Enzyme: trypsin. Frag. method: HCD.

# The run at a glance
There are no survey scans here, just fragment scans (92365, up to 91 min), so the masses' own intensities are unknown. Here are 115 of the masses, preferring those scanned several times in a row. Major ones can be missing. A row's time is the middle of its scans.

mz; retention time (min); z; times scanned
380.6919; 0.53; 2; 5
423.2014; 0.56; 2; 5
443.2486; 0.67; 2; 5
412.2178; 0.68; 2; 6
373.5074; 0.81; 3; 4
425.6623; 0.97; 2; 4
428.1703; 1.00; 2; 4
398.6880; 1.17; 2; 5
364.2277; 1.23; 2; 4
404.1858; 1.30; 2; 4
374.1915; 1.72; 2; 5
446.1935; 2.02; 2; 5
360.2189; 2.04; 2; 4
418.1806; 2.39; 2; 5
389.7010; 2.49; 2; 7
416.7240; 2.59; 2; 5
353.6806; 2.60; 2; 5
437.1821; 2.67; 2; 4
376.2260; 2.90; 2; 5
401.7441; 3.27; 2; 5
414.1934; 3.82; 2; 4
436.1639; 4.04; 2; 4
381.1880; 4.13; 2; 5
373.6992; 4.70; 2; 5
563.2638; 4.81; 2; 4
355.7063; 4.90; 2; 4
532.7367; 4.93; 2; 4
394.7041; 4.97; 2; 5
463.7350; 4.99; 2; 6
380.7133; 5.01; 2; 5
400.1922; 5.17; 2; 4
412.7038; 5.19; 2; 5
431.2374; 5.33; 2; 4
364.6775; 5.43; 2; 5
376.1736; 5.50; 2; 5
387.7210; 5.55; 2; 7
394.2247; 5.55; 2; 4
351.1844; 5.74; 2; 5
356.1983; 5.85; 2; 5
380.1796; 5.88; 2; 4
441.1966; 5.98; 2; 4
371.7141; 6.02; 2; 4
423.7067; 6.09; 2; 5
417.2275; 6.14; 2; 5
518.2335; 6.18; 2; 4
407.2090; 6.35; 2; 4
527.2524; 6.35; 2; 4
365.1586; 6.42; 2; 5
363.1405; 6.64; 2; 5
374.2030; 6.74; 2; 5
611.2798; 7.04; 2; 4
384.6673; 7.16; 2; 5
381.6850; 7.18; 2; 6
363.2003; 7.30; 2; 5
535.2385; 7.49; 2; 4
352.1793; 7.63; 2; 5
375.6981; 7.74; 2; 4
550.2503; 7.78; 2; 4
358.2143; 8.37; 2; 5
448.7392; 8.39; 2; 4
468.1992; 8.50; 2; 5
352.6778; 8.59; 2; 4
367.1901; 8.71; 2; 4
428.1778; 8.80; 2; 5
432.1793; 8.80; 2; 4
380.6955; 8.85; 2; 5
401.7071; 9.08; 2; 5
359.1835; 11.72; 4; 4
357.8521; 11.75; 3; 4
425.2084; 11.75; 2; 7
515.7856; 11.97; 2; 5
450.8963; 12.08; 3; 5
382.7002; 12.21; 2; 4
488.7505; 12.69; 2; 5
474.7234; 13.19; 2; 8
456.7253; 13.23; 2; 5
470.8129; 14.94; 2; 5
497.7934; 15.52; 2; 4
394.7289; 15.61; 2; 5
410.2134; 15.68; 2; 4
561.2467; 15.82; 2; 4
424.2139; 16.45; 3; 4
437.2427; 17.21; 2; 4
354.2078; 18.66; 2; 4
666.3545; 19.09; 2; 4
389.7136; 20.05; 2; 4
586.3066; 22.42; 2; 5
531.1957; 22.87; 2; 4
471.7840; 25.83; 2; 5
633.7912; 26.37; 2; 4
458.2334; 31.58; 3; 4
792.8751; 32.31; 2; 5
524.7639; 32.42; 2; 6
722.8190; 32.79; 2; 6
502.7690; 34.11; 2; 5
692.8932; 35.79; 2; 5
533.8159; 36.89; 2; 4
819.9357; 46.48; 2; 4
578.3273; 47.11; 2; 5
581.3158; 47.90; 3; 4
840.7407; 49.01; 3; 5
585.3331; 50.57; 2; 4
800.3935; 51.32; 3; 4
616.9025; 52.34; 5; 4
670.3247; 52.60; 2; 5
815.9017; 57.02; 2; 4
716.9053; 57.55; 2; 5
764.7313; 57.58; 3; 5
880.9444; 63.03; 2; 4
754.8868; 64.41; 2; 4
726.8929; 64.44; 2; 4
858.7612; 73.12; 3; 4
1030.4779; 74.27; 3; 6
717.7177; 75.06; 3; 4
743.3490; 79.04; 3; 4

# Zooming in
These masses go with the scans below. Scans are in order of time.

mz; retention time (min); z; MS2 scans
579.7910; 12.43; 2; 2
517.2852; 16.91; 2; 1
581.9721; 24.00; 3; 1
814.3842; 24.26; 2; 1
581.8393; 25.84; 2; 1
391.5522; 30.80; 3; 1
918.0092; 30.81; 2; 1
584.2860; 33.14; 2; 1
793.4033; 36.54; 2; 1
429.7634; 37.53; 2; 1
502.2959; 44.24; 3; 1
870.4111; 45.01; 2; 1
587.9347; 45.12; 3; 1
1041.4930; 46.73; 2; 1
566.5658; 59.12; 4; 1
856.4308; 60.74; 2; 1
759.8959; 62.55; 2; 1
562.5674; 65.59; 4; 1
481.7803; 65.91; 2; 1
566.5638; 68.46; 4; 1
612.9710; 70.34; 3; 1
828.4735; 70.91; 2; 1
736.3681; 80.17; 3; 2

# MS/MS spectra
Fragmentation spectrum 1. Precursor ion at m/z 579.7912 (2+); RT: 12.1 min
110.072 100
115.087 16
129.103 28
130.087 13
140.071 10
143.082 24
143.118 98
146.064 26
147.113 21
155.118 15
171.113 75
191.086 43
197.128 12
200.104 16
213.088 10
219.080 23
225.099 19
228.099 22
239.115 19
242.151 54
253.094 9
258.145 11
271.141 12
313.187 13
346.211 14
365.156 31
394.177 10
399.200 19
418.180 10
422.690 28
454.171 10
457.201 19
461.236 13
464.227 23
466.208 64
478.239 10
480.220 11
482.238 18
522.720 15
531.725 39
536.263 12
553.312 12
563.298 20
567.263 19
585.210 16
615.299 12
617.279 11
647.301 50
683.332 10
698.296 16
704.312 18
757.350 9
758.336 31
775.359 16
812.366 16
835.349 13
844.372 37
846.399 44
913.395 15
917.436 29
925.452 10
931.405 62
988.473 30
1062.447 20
Ion assignments:
mz,ion
147.113,y1
346.211,y3
461.236,y4
647.301,y6
775.359,y7
846.399,y8
917.436,y9
988.473,y10
171.113,b2
242.151,b3
313.187,b4
129.103,y1-H2O
130.087,y1-NH3
258.145,y2-NH3
757.350,y7-H2O
758.336,y7-NH3
143.118,a2
271.141,int. AAQ
What it could be:
1. GIAAAQGEDAQK 99%

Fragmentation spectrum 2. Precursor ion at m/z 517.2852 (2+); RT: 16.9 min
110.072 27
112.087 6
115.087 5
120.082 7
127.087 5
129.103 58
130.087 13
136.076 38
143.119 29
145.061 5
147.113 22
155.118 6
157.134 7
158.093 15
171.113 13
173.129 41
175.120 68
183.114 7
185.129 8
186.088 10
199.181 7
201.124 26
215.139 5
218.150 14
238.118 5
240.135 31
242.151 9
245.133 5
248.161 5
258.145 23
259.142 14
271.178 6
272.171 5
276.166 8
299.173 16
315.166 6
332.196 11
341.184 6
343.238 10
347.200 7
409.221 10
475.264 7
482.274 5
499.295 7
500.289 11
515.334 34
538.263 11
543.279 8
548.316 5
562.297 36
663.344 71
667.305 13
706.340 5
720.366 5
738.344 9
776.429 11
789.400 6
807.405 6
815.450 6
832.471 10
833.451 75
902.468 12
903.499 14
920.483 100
Ion assignments:
mz,ion
175.120,y1
276.166,y2
475.264,y4
562.297,y5
663.344,y6
776.429,y7
833.451,y8
920.483,y9
201.124,b2
258.145,b3
158.093,y1-NH3
259.142,y2-NH3
902.468,y9-H2O
183.114,b2-H2O
240.135,b3-H2O
173.129,a2
143.119,int. GL-CO
145.061,int. SG
171.113,int. GL
215.139,int. LT
112.087,imm R-NH3
What it could be:
1. ISGLTSQATR 99%

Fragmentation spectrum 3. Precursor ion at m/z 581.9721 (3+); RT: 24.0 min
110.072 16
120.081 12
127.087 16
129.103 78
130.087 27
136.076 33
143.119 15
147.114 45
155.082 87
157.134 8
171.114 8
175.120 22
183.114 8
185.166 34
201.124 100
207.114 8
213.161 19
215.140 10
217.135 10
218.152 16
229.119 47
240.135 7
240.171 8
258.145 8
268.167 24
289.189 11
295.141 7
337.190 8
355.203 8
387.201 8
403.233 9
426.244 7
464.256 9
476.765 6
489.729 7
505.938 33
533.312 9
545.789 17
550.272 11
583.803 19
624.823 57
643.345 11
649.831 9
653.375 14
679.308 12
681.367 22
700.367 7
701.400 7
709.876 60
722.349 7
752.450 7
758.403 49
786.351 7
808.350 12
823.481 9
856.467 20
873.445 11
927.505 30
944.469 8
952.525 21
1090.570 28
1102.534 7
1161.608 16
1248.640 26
Ion assignments:
mz,ion
147.114,y1
218.152,y2
289.189,y3
643.345,y6
856.467,y8
927.505,y9
464.256,y9^2+
1090.570,y10
545.789,y10^2+
1161.608,y11
1248.640,y12
624.823,y12^2+
681.367,y13^2+
709.876,y14^2+
758.403,y15^2+
505.938,y15^3+
229.119,b2
129.103,y1-H2O
130.087,y1-NH3
201.124,a2
127.087,int. PG-CO
143.119,int. GL-CO
155.082,int. PG
171.114,int. GL
240.135,int. GLS-H2O
258.145,int. GLS
268.167,int. PGL
136.076,imm Y
What it could be:
1. VEPGLSAYAGRPQEAAK 99%
Probably mixed in: VLEAVHIAANK, charge 2, m/z 582.84; its peaks: b2 213.161, y4 403.233, y6 653.375, y7 752.450, y8 823.481, y9 952.525

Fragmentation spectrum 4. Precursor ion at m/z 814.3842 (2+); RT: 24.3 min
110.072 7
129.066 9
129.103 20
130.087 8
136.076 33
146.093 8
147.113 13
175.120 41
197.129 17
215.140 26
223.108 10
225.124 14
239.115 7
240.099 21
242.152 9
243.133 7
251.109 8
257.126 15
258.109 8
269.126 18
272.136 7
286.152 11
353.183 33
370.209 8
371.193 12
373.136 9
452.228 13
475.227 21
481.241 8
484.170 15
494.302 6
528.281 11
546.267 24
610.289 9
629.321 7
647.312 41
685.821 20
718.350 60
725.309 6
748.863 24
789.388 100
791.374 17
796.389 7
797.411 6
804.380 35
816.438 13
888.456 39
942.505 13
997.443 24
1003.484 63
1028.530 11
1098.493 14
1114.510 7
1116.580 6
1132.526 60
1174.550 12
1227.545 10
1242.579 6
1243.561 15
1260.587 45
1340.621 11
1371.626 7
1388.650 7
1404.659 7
Ion assignments:
mz,ion
175.120,y1
452.228,y3
997.443,y8
1098.493,y9
1227.545,y10
1340.621,y11
748.863,y12^2+
286.152,b2
528.281,b4
629.321,b5
1174.550,b10
272.136,y2-NH3
269.126,b2-NH3
804.380,prec-H2O^2+
136.076,imm Y
What it could be:
1. ERIETPTSMEYNR picked at isotope +2 99%

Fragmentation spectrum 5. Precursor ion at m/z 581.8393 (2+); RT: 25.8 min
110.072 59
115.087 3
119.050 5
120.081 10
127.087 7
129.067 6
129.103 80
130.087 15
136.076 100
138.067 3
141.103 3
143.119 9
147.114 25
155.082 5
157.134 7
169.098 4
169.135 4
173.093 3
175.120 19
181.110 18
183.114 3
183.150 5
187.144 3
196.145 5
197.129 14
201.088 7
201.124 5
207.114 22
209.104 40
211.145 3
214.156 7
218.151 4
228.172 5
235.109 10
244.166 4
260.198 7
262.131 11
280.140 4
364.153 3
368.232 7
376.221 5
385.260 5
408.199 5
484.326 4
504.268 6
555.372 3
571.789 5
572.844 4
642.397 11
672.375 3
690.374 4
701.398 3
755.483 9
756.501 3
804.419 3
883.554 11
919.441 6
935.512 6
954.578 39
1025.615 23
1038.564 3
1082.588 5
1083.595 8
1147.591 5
Ion assignments:
mz,ion
175.120,y1
385.260,y3
642.397,y6
755.483,y7
954.578,y9
1025.615,y10
209.104,b2
280.140,b3
408.199,b4
368.232,y3-NH3
262.131,b3-H2O
181.110,a2
110.072,imm H
What it could be:
1. HAAQLSGIPLR 99%

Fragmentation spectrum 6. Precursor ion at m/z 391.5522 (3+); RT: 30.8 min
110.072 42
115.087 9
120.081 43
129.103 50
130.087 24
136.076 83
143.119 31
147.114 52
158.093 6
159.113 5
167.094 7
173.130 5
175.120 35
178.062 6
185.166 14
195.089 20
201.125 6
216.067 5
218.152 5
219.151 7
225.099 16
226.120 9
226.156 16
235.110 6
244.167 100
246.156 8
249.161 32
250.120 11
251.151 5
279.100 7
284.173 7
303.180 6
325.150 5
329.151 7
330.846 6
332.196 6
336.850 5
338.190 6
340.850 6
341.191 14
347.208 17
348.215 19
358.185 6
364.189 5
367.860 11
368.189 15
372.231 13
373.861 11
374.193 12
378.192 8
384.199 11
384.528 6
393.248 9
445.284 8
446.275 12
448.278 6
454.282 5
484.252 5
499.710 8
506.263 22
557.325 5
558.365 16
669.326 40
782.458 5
Ion assignments:
mz,ion
147.114,y1
218.152,y2
332.196,y3
445.284,y4
558.365,y5
348.215,y6^2+
782.458,y7
448.278,y8^2+
129.103,y1-H2O
130.087,y1-NH3
201.125,y2-NH3
250.120,a2
364.189,int. YIS
110.072,imm H
136.076,imm Y
What it could be:
1. NYISHLLNAK 70%
2. NYISHILNAK 30%
Leucine and isoleucine cannot be told apart here.

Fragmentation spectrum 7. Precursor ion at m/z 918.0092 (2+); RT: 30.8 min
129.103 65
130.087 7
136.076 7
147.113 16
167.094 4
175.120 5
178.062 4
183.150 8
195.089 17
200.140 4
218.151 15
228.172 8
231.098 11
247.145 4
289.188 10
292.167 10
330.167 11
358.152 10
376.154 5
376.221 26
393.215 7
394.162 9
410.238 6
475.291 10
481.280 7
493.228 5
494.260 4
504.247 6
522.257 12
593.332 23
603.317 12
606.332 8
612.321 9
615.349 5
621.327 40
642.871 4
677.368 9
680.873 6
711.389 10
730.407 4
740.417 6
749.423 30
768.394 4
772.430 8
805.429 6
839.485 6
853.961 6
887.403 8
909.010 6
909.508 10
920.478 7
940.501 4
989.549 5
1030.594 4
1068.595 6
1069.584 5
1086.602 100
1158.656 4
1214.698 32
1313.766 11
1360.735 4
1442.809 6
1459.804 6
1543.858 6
Ion assignments:
mz,ion
147.113,y1
218.151,y2
289.188,y3
376.221,y4
475.291,y5
606.332,y6
677.368,y7
805.429,y8
989.549,y10
1086.602,y11
1214.698,y12
1313.766,y13
1442.809,y14
1543.858,y15
772.430,y15^2+
853.961,y16^2+
292.167,b2
393.215,b3
522.257,b4
621.327,b5
749.423,b6
1030.594,b9
1158.656,b10
615.349,b11^2+
1360.735,b12
680.873,b12^2+
1459.804,b13
730.407,b13^2+
129.103,y1-H2O
130.087,y1-NH3
200.140,y2-H2O
1068.595,y11-H2O
1069.584,y11-NH3
504.247,b4-H2O
603.317,b5-H2O
494.260,a4
593.332,a5
909.010,prec-H2O^2+
909.508,prec-NH3^2+
228.172,int. VK
231.098,int. TE
330.167,int. TEV
376.154,int. YTE-H2O
394.162,int. YTE
481.280,int. PALQA
493.228,int. YTEV
612.321,int. PALQAM
136.076,imm Y
What it could be:
1. KYTEVKPALQAMVSAAK 99%

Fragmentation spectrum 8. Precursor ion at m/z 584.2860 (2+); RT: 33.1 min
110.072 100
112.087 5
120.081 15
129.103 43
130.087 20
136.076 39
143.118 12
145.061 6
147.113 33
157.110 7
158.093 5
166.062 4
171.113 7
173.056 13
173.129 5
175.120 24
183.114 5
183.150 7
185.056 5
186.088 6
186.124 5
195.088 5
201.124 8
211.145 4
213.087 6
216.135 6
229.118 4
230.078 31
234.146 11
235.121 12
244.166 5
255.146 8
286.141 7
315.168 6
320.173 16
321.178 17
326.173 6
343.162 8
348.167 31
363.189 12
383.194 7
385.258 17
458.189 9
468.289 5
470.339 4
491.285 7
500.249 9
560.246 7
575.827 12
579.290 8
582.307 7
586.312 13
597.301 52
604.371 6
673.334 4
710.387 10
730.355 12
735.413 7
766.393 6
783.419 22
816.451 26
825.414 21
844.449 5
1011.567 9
Ion assignments:
mz,ion
147.113,y1
363.189,y3
500.249,y4
597.301,y5
710.387,y6
825.414,y7
173.056,b2
230.078,b3
343.162,b4
458.189,b5
129.103,y1-H2O
130.087,y1-NH3
579.290,y5-H2O
145.061,a2
315.168,a4
286.141,int. GLD
326.173,int. DIP
110.072,imm H
What it could be:
1. DGGLDIPHSEK 95%

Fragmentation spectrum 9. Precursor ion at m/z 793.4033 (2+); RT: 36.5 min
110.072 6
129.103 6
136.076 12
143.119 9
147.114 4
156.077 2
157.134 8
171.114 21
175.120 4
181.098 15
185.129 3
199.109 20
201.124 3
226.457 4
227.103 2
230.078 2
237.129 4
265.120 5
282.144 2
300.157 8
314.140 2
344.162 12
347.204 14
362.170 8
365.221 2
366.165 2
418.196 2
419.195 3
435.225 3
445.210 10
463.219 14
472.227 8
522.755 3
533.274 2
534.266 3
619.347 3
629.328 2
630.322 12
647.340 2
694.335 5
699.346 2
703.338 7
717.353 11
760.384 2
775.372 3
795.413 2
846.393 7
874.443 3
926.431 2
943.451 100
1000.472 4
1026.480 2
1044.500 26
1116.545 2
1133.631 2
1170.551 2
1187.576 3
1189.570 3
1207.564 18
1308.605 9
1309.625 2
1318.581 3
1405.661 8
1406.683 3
Ion assignments:
mz,ion
147.114,y1
533.274,y4
775.372,y6
874.443,y7
1116.545,y9
1187.576,y10
171.114,b2
300.157,b3
129.103,y1-H2O
1170.551,y10-NH3
699.346,y12-H2O^2+
282.144,b3-H2O
143.119,a2
What it could be:
1. AVEVANQVNQWAEK 90%

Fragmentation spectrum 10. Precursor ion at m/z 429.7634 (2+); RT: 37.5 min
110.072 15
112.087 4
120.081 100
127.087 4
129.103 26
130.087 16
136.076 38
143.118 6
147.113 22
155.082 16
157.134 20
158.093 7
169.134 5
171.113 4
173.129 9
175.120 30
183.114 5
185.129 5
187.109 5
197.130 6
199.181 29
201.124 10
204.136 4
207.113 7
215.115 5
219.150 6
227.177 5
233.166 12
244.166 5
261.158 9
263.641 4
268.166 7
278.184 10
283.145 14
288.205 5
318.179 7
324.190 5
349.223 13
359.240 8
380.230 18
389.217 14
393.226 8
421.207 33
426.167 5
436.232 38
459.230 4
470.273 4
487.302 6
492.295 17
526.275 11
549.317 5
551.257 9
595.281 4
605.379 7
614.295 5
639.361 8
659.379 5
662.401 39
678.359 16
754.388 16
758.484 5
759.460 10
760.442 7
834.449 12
Ion assignments:
mz,ion
175.120,y1
393.226,y3
492.295,y4
605.379,y5
662.401,y6
759.460,y7
380.230,y7^2+
197.130,b2
158.093,y1-NH3
349.223,b4-H2O
169.134,a2
268.166,int. PGI
112.087,imm R-NH3
120.081,imm F
What it could be:
1. VPGIVFAR 99%

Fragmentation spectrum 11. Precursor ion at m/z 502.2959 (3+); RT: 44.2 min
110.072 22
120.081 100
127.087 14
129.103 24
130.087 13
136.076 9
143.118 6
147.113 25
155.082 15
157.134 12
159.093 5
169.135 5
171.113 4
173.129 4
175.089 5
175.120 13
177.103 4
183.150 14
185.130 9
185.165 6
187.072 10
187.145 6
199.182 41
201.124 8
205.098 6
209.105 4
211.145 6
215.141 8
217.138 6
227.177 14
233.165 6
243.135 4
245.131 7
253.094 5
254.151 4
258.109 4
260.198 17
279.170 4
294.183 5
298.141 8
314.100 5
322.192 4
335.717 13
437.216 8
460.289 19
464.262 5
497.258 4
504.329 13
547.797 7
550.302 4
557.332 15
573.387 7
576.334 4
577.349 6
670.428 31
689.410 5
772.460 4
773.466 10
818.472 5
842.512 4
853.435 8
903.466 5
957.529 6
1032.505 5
Ion assignments:
mz,ion
147.113,y1
260.198,y2
557.332,y5
279.170,y5^2+
957.529,y9
547.797,y10^2+
227.177,b2
129.103,y1-H2O
130.087,y1-NH3
199.182,a2
298.141,int. PAE
437.216,int. LAHD
110.072,imm H
What it could be:
1. LLLAHDLATPAELK 99%

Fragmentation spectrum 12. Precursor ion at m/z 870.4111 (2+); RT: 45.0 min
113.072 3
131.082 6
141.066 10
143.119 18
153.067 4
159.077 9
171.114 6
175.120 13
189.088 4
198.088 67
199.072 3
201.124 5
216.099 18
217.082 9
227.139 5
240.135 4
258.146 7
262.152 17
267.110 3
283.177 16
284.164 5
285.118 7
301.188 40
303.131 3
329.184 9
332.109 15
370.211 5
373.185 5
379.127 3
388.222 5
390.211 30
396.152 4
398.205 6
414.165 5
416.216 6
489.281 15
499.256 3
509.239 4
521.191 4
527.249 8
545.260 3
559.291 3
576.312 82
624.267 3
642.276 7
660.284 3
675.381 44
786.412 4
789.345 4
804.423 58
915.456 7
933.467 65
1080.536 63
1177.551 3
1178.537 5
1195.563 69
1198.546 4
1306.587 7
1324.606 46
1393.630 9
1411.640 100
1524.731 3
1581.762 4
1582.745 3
Ion assignments:
mz,ion
175.120,y1
262.152,y2
390.211,y3
489.281,y4
576.312,y5
675.381,y6
804.423,y7
933.467,y8
1080.536,y9
1195.563,y10
1324.606,y11
1411.640,y12
1524.731,y13
159.077,b2
216.099,b3
329.184,b4
416.216,b5
545.260,b6
660.284,b7
373.185,y3-NH3
559.291,y5-NH3
786.412,y7-H2O
915.456,y8-H2O
1177.551,y10-H2O
1178.537,y10-NH3
1306.587,y11-H2O
1393.630,y12-H2O
141.066,b2-H2O
198.088,b3-H2O
398.205,b5-H2O
527.249,b6-H2O
642.276,b7-H2O
789.345,b8-H2O
131.082,a2
301.188,a4
388.222,a5
143.119,int. GL-CO
171.114,int. GL
189.088,int. SE-CO
199.072,int. SE-H2O
201.124,int. LS
217.082,int. SE
240.135,int. GLS-H2O
258.146,int. GLS
332.109,int. SED
521.191,int. EDFE
What it could be:
1. GTGLSEDFEEVSVQSR 99%

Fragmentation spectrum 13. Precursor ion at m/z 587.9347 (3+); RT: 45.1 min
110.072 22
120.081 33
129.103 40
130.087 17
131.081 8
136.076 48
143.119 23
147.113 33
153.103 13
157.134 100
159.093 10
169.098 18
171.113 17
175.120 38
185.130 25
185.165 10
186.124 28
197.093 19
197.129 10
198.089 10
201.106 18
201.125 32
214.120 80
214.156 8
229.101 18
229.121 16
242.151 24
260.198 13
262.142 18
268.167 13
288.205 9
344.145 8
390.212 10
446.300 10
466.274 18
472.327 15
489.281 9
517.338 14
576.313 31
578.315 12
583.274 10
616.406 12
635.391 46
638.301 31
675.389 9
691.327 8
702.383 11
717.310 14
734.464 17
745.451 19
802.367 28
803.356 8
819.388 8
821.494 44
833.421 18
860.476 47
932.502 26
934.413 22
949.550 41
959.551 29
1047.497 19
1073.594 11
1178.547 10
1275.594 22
Ion assignments:
mz,ion
175.120,y1
390.212,y3
489.281,y4
576.313,y5
717.310,y12^2+
802.367,y14^2+
1178.547,y10-NH3
198.089,b3-H2O
131.081,a2
120.081,imm F
What it could be:
1. GTGLSEDFEEVSVQSR and a sodium ion in place of a proton (+21.982 Da), position not fixed by the fragments 40%
2. anything else 60%

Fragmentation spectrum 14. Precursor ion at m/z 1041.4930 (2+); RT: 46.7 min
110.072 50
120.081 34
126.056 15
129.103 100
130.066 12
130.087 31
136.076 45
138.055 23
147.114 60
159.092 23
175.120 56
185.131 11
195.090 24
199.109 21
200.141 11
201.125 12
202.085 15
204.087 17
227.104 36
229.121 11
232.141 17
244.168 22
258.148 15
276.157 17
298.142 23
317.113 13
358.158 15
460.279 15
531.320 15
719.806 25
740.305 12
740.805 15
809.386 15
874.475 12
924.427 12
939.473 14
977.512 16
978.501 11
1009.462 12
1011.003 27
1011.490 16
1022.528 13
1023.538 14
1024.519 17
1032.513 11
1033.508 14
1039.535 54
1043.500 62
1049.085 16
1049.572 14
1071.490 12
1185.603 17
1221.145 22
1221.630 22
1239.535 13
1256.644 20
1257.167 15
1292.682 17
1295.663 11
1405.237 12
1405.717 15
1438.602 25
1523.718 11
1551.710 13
Ion assignments:
mz,ion
147.114,y1
276.157,y2
460.279,y4
531.320,y5
1438.602,b12
719.806,b12^2+
129.103,y1-H2O
130.087,y1-NH3
258.148,y2-H2O
136.076,imm Y
What it could be:
1. REEMANESYEQAIAALEK 80%
2. anything else 20%

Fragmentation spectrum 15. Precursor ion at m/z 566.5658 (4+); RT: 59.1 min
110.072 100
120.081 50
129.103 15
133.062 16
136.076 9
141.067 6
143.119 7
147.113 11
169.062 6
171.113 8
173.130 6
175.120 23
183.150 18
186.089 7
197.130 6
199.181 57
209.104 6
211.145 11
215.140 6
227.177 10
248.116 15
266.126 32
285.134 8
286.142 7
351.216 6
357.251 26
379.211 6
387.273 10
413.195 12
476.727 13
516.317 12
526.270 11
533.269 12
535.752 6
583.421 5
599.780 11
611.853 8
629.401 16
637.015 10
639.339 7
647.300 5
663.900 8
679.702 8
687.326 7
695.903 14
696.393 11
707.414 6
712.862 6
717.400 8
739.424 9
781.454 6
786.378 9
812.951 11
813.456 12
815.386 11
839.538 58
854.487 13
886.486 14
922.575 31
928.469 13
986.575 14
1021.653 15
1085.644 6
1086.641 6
Ion assignments:
mz,ion
175.120,y1
387.273,y3
516.317,y4
629.401,y5
839.538,y7
986.575,y8
1085.644,y9
611.853,y10^2+
695.903,y12^2+
739.424,y13^2+
812.951,y14^2+
886.486,y15^2+
637.015,y16^3+
679.702,y18^3+
717.400,y19^3+
227.177,b2
639.339,b12^2+
712.862,b13^2+
922.575,y8-CH4SO
663.900,y12-CH4SO^2+
707.414,y13-CH4SO^2+
854.487,y15-CH4SO^2+
199.181,a2
143.119,int. IG-CO
171.113,int. IG
183.150,int. PL-CO
209.104,int. AH
211.145,int. PL
266.126,int. GAH
285.134,int. HF
379.211,int. IGAH
413.195,int. GAHF
110.072,imm H
120.081,imm F
813.456,y14^2+ isotope
1086.641,y9 isotope
What it could be:
1. IIGAHFFSPAHVM[+15.9949]PLLEIVR 99%

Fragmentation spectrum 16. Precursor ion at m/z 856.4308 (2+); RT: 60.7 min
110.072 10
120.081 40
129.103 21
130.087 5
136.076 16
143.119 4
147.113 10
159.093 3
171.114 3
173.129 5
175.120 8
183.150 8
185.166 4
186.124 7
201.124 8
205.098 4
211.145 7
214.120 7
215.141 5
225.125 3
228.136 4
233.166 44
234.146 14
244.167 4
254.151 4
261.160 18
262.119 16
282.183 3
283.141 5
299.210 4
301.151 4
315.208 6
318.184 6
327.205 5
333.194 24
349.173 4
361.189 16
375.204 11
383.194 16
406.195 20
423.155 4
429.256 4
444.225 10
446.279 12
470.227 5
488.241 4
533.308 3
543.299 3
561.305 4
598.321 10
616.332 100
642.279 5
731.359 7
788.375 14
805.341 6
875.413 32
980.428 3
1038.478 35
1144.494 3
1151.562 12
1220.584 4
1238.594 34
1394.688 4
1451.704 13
Ion assignments:
mz,ion
147.113,y1
234.146,y2
349.173,y3
406.195,y4
616.332,y6
731.359,y7
788.375,y8
875.413,y9
1038.478,y10
1151.562,y11
1238.594,y12
1394.688,y14
1451.704,y15
261.160,b2
318.184,b3
375.204,b4
561.305,b6
129.103,y1-H2O
130.087,y1-NH3
598.321,y6-H2O
1220.584,y12-H2O
543.299,b6-H2O
233.166,a2
533.308,a6
143.119,int. LG-CO
171.114,int. LG
173.129,int. SL-CO
183.150,int. PL-CO
201.124,int. SL
205.098,int. FG
211.145,int. PL
214.120,int. GGV
262.119,int. FGG
301.151,int. GGVS
361.189,int. FGGV
383.194,int. GDPL
423.155,int. YSGD
470.227,int. PLGDS
120.081,imm F
136.076,imm Y
What it could be:
1. IFGGVSLYSGDPLGDSK 99%

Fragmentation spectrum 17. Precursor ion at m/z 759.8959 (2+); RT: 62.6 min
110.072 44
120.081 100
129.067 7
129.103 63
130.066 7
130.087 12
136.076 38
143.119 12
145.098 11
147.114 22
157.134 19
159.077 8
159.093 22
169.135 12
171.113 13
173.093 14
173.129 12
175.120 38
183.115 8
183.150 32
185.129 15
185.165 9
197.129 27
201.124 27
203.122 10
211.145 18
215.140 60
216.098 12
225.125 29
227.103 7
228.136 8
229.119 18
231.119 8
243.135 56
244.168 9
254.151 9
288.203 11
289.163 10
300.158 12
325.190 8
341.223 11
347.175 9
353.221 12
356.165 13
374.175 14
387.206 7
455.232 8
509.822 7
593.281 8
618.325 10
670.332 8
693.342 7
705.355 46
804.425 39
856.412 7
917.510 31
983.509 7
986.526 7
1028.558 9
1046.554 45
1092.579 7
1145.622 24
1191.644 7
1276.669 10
Ion assignments:
mz,ion
175.120,y1
289.163,y2
618.325,y5
705.355,y6
804.425,y7
917.510,y8
1046.554,y9
1145.622,y10
1276.669,y11
243.135,b2
374.175,b3
225.125,b2-H2O
356.165,b3-H2O
455.232,b4-H2O
215.140,a2
What it could be:
1. ELMVELVSTVENR 99%

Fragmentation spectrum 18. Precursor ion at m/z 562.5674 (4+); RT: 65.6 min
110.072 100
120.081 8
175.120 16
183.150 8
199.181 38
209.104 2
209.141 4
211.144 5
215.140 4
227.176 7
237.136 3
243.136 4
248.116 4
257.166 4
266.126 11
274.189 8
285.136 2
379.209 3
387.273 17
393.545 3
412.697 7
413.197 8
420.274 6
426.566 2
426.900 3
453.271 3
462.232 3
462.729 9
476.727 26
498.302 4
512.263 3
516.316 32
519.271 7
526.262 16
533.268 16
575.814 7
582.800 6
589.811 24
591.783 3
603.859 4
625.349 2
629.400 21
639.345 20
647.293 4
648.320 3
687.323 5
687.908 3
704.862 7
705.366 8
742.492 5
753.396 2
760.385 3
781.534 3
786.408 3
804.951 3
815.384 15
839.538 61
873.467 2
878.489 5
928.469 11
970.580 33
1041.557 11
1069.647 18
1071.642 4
Compared with scan 15, this peptide measures about 15.99 Da lighter. Recurring here: scan 15's b2, b12^2+, y1, y3, y4, y5 and y7. Shifted by that mass, divided by the ion's charge: that scan's b13^2+ to 704.862, y8 to 970.580, y9 to 1069.647, y10^2+ to 603.859, y12^2+ to 687.908.
Ion assignments:
mz,ion
175.120,y1
274.189,y2
387.273,y3
516.316,y4
629.400,y5
742.492,y6
839.538,y7
420.274,y7^2+
970.580,y8
1069.647,y9
603.859,y10^2+
687.908,y12^2+
804.951,y14^2+
878.489,y15^2+
227.176,b2
873.467,b8
1041.557,b10
589.811,b11^2+
393.545,b11^3+
639.345,b12^2+
426.566,b12^3+
704.862,b13^2+
753.396,b14^2+
498.302,y4-H2O
199.181,a2
183.150,int. PL-CO
209.104,int. AH
209.141,int. HV-CO
211.144,int. PL
215.140,int. LE-CO
237.136,int. HV
243.136,int. LE
266.126,int. GAH
285.136,int. HF
379.209,int. IGAH
413.197,int. GAHF
453.271,int. PLLE
110.072,imm H
120.081,imm F
426.900,b12^3+ isotope
705.366,b13^2+ isotope
What it could be:
1. IIGAHFFSPAHVMPLLEIVR 99%

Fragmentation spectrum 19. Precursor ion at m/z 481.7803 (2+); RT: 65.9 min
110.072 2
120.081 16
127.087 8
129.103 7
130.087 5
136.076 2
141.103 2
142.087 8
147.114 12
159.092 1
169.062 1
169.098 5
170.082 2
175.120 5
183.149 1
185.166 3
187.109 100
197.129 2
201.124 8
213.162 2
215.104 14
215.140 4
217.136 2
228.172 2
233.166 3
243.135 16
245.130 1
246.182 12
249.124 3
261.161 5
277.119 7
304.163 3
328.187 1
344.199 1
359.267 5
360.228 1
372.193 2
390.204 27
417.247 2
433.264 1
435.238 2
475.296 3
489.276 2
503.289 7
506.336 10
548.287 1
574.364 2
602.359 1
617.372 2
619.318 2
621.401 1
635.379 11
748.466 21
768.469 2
Ion assignments:
mz,ion
147.114,y1
246.182,y2
359.267,y3
506.336,y4
635.379,y5
748.466,y6
215.104,b2
328.187,b3
129.103,y1-H2O
130.087,y1-NH3
228.172,y2-H2O
617.372,y5-H2O
187.109,a2
185.166,int. VL-CO
213.162,int. VL
215.140,int. LE-CO
233.166,int. FL-CO
243.135,int. LE
249.124,int. EF-CO
261.161,int. FL
277.119,int. EF
360.228,int. FLV
372.193,int. LEF-H2O
390.204,int. LEF
489.276,int. VLEF
503.289,int. LEFL
120.081,imm F
What it could be:
1. DVLEFLVK 99%

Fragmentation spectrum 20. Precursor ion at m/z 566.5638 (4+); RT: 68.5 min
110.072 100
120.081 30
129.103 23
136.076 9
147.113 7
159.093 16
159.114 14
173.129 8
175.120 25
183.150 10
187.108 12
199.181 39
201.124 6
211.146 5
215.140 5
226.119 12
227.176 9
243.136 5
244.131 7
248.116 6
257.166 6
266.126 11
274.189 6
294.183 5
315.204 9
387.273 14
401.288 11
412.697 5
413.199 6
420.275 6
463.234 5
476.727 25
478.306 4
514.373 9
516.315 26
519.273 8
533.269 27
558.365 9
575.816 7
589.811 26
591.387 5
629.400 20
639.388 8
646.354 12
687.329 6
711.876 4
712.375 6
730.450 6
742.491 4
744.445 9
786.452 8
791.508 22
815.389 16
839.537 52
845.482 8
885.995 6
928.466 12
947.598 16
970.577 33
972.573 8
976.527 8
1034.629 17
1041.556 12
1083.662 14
The same precursor as scan 15, but 9 min later. Shared peaks include that scan's b2, y1, y3, y4, y5 and y7.
Ion assignments:
mz,ion
175.120,y1
274.189,y2
387.273,y3
516.315,y4
629.400,y5
315.204,y5^2+
742.491,y6
839.537,y7
420.275,y7^2+
227.176,b2
1041.556,b10
589.811,b11^2+
199.181,a2
183.150,int. PL-CO
211.146,int. PL
215.140,int. LE-CO
243.136,int. LE
266.126,int. GAH
110.072,imm H
120.081,imm F
What it could be:
1. IIGAHFFSPAHVM[+15.9949]PLLEIVR 99%
Probably mixed in: VSGVSLLALFK, charge 2, m/z 567.35; its peaks: y1 147.113, b2 187.108, b3 244.131, y2 294.183, y4 478.306, y5 591.387, y7 791.508, y9 947.598, y10 1034.629

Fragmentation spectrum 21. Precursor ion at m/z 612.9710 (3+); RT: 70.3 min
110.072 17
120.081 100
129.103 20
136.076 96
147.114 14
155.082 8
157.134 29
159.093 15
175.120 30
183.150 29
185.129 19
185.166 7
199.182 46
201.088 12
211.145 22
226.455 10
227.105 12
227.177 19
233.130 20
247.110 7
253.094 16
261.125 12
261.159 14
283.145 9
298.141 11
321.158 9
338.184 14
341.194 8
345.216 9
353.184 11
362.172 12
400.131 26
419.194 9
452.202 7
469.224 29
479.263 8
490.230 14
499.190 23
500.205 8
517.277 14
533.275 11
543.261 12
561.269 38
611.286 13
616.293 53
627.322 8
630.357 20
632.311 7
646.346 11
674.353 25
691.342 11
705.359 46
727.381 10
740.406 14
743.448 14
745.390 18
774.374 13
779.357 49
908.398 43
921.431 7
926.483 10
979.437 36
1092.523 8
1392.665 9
Ion assignments:
mz,ion
175.120,y1
338.184,y2
469.224,y3
616.293,y4
779.357,y5
908.398,y6
979.437,y7
1092.523,y8
1392.665,y12
185.129,b2
674.353,b7
745.390,b8
321.158,y2-NH3
452.202,y3-NH3
727.381,b8-H2O
157.134,a2
201.088,int. AE
233.130,int. PY-CO
261.125,int. PY
362.172,int. PYT
419.194,int. PYTG
490.230,int. PYTGA
561.269,int. PYTGAA
120.081,imm F
136.076,imm Y
What it could be:
1. LAPYTGAALAEYFMYR 99%

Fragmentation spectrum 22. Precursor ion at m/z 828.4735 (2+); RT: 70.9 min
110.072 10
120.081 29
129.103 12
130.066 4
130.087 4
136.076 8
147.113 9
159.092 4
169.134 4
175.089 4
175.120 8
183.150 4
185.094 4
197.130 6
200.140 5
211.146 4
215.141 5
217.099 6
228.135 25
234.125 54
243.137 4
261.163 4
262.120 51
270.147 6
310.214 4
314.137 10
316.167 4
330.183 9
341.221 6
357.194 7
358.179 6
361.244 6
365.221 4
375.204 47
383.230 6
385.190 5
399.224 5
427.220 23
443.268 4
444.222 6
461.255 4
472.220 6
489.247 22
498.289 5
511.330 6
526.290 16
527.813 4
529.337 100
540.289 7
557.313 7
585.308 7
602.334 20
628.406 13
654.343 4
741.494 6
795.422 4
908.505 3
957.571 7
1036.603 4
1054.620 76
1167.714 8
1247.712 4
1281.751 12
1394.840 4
Ion assignments:
mz,ion
147.113,y1
361.244,y3
529.337,y5
628.406,y6
741.494,y7
957.571,y9
1054.620,y10
527.813,y10^2+
1167.714,y11
1281.751,y12
1394.840,y13
262.120,b2
375.204,b3
489.247,b4
602.334,b5
129.103,y1-H2O
130.087,y1-NH3
511.330,y5-H2O
1036.603,y10-H2O
357.194,b3-H2O
358.179,b3-NH3
472.220,b4-NH3
585.308,b5-NH3
234.125,a2
461.255,a4
169.134,int. VP-CO
183.150,int. LP-CO
185.094,int. PS
197.130,int. VP
200.140,int. LN-CO
211.146,int. LP
215.141,int. TL
228.135,int. LN
243.137,int. EI
261.163,int. FL
270.147,int. PAT
310.214,int. IVP
314.137,int. PSE
341.221,int. LNL
383.230,int. PATL
427.220,int. LPSE
526.290,int. PSEIV
120.081,imm F
What it could be:
1. NFLNLPSEIVPATLK 99%

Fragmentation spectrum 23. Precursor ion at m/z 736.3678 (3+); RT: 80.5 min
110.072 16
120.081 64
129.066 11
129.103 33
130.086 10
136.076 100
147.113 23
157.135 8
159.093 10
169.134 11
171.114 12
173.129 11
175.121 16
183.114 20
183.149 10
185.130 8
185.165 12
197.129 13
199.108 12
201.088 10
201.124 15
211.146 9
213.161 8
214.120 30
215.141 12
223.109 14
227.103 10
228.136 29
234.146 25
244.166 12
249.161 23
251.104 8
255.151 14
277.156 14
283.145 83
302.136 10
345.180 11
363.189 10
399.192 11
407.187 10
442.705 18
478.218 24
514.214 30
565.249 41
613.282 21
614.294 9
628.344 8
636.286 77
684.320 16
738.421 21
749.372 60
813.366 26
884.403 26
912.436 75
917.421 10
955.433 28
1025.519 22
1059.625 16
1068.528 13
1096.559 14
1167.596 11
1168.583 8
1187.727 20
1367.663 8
Ion assignments:
mz,ion
147.113,y1
234.146,y2
363.189,y3
478.218,y4
565.249,y5
636.286,y6
749.372,y7
912.436,y8
1025.519,y9
1096.559,y10
1167.596,y11
228.136,b3
130.086,y1-NH3
345.180,y3-H2O
129.103,a2
157.135,int. AL-CO
171.114,int. VA
185.130,int. AL
199.108,int. PT
201.088,int. AE
249.161,int. LY-CO
277.156,int. LY
302.136,int. TAE
399.192,int. PTAE
514.214,int. PTAED
613.282,int. PTAEDV
136.076,imm Y
What it could be:
1. GVAPTAEDVAEAALYLASDESK 90%

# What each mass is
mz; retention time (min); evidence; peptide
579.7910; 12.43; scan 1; GIAAAQGEDAQK
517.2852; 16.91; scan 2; ISGLTSQATR
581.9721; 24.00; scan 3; VEPGLSAYAGRPQEAAK
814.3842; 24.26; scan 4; ERIETPTSMEYNR picked at isotope +2
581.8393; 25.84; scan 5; HAAQLSGIPLR
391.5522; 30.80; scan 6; NYISHLLNAK (I or L uncertain)
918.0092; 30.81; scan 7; KYTEVKPALQAMVSAAK
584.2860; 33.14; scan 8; DGGLDIPHSEK
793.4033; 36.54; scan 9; AVEVANQVNQWAEK
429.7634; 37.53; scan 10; VPGIVFAR
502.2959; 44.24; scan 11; LLLAHDLATPAELK
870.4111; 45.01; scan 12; GTGLSEDFEEVSVQSR
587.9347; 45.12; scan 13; GTGLSEDFEEVSVQSR + a sodium ion in place of a proton (+21.982 Da) (site open) (only a guess)
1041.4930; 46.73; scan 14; REEMANESYEQAIAALEK (uncertain)
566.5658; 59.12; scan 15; IIGAHFFSPAHVM[+15.9949]PLLEIVR
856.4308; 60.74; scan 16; IFGGVSLYSGDPLGDSK
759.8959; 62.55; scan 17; ELMVELVSTVENR
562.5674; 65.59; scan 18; IIGAHFFSPAHVMPLLEIVR
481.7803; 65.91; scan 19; DVLEFLVK
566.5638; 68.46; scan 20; IIGAHFFSPAHVM[+15.9949]PLLEIVR
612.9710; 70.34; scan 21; LAPYTGAALAEYFMYR
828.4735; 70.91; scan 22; NFLNLPSEIVPATLK
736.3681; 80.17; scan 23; GVAPTAEDVAEAALYLASDESK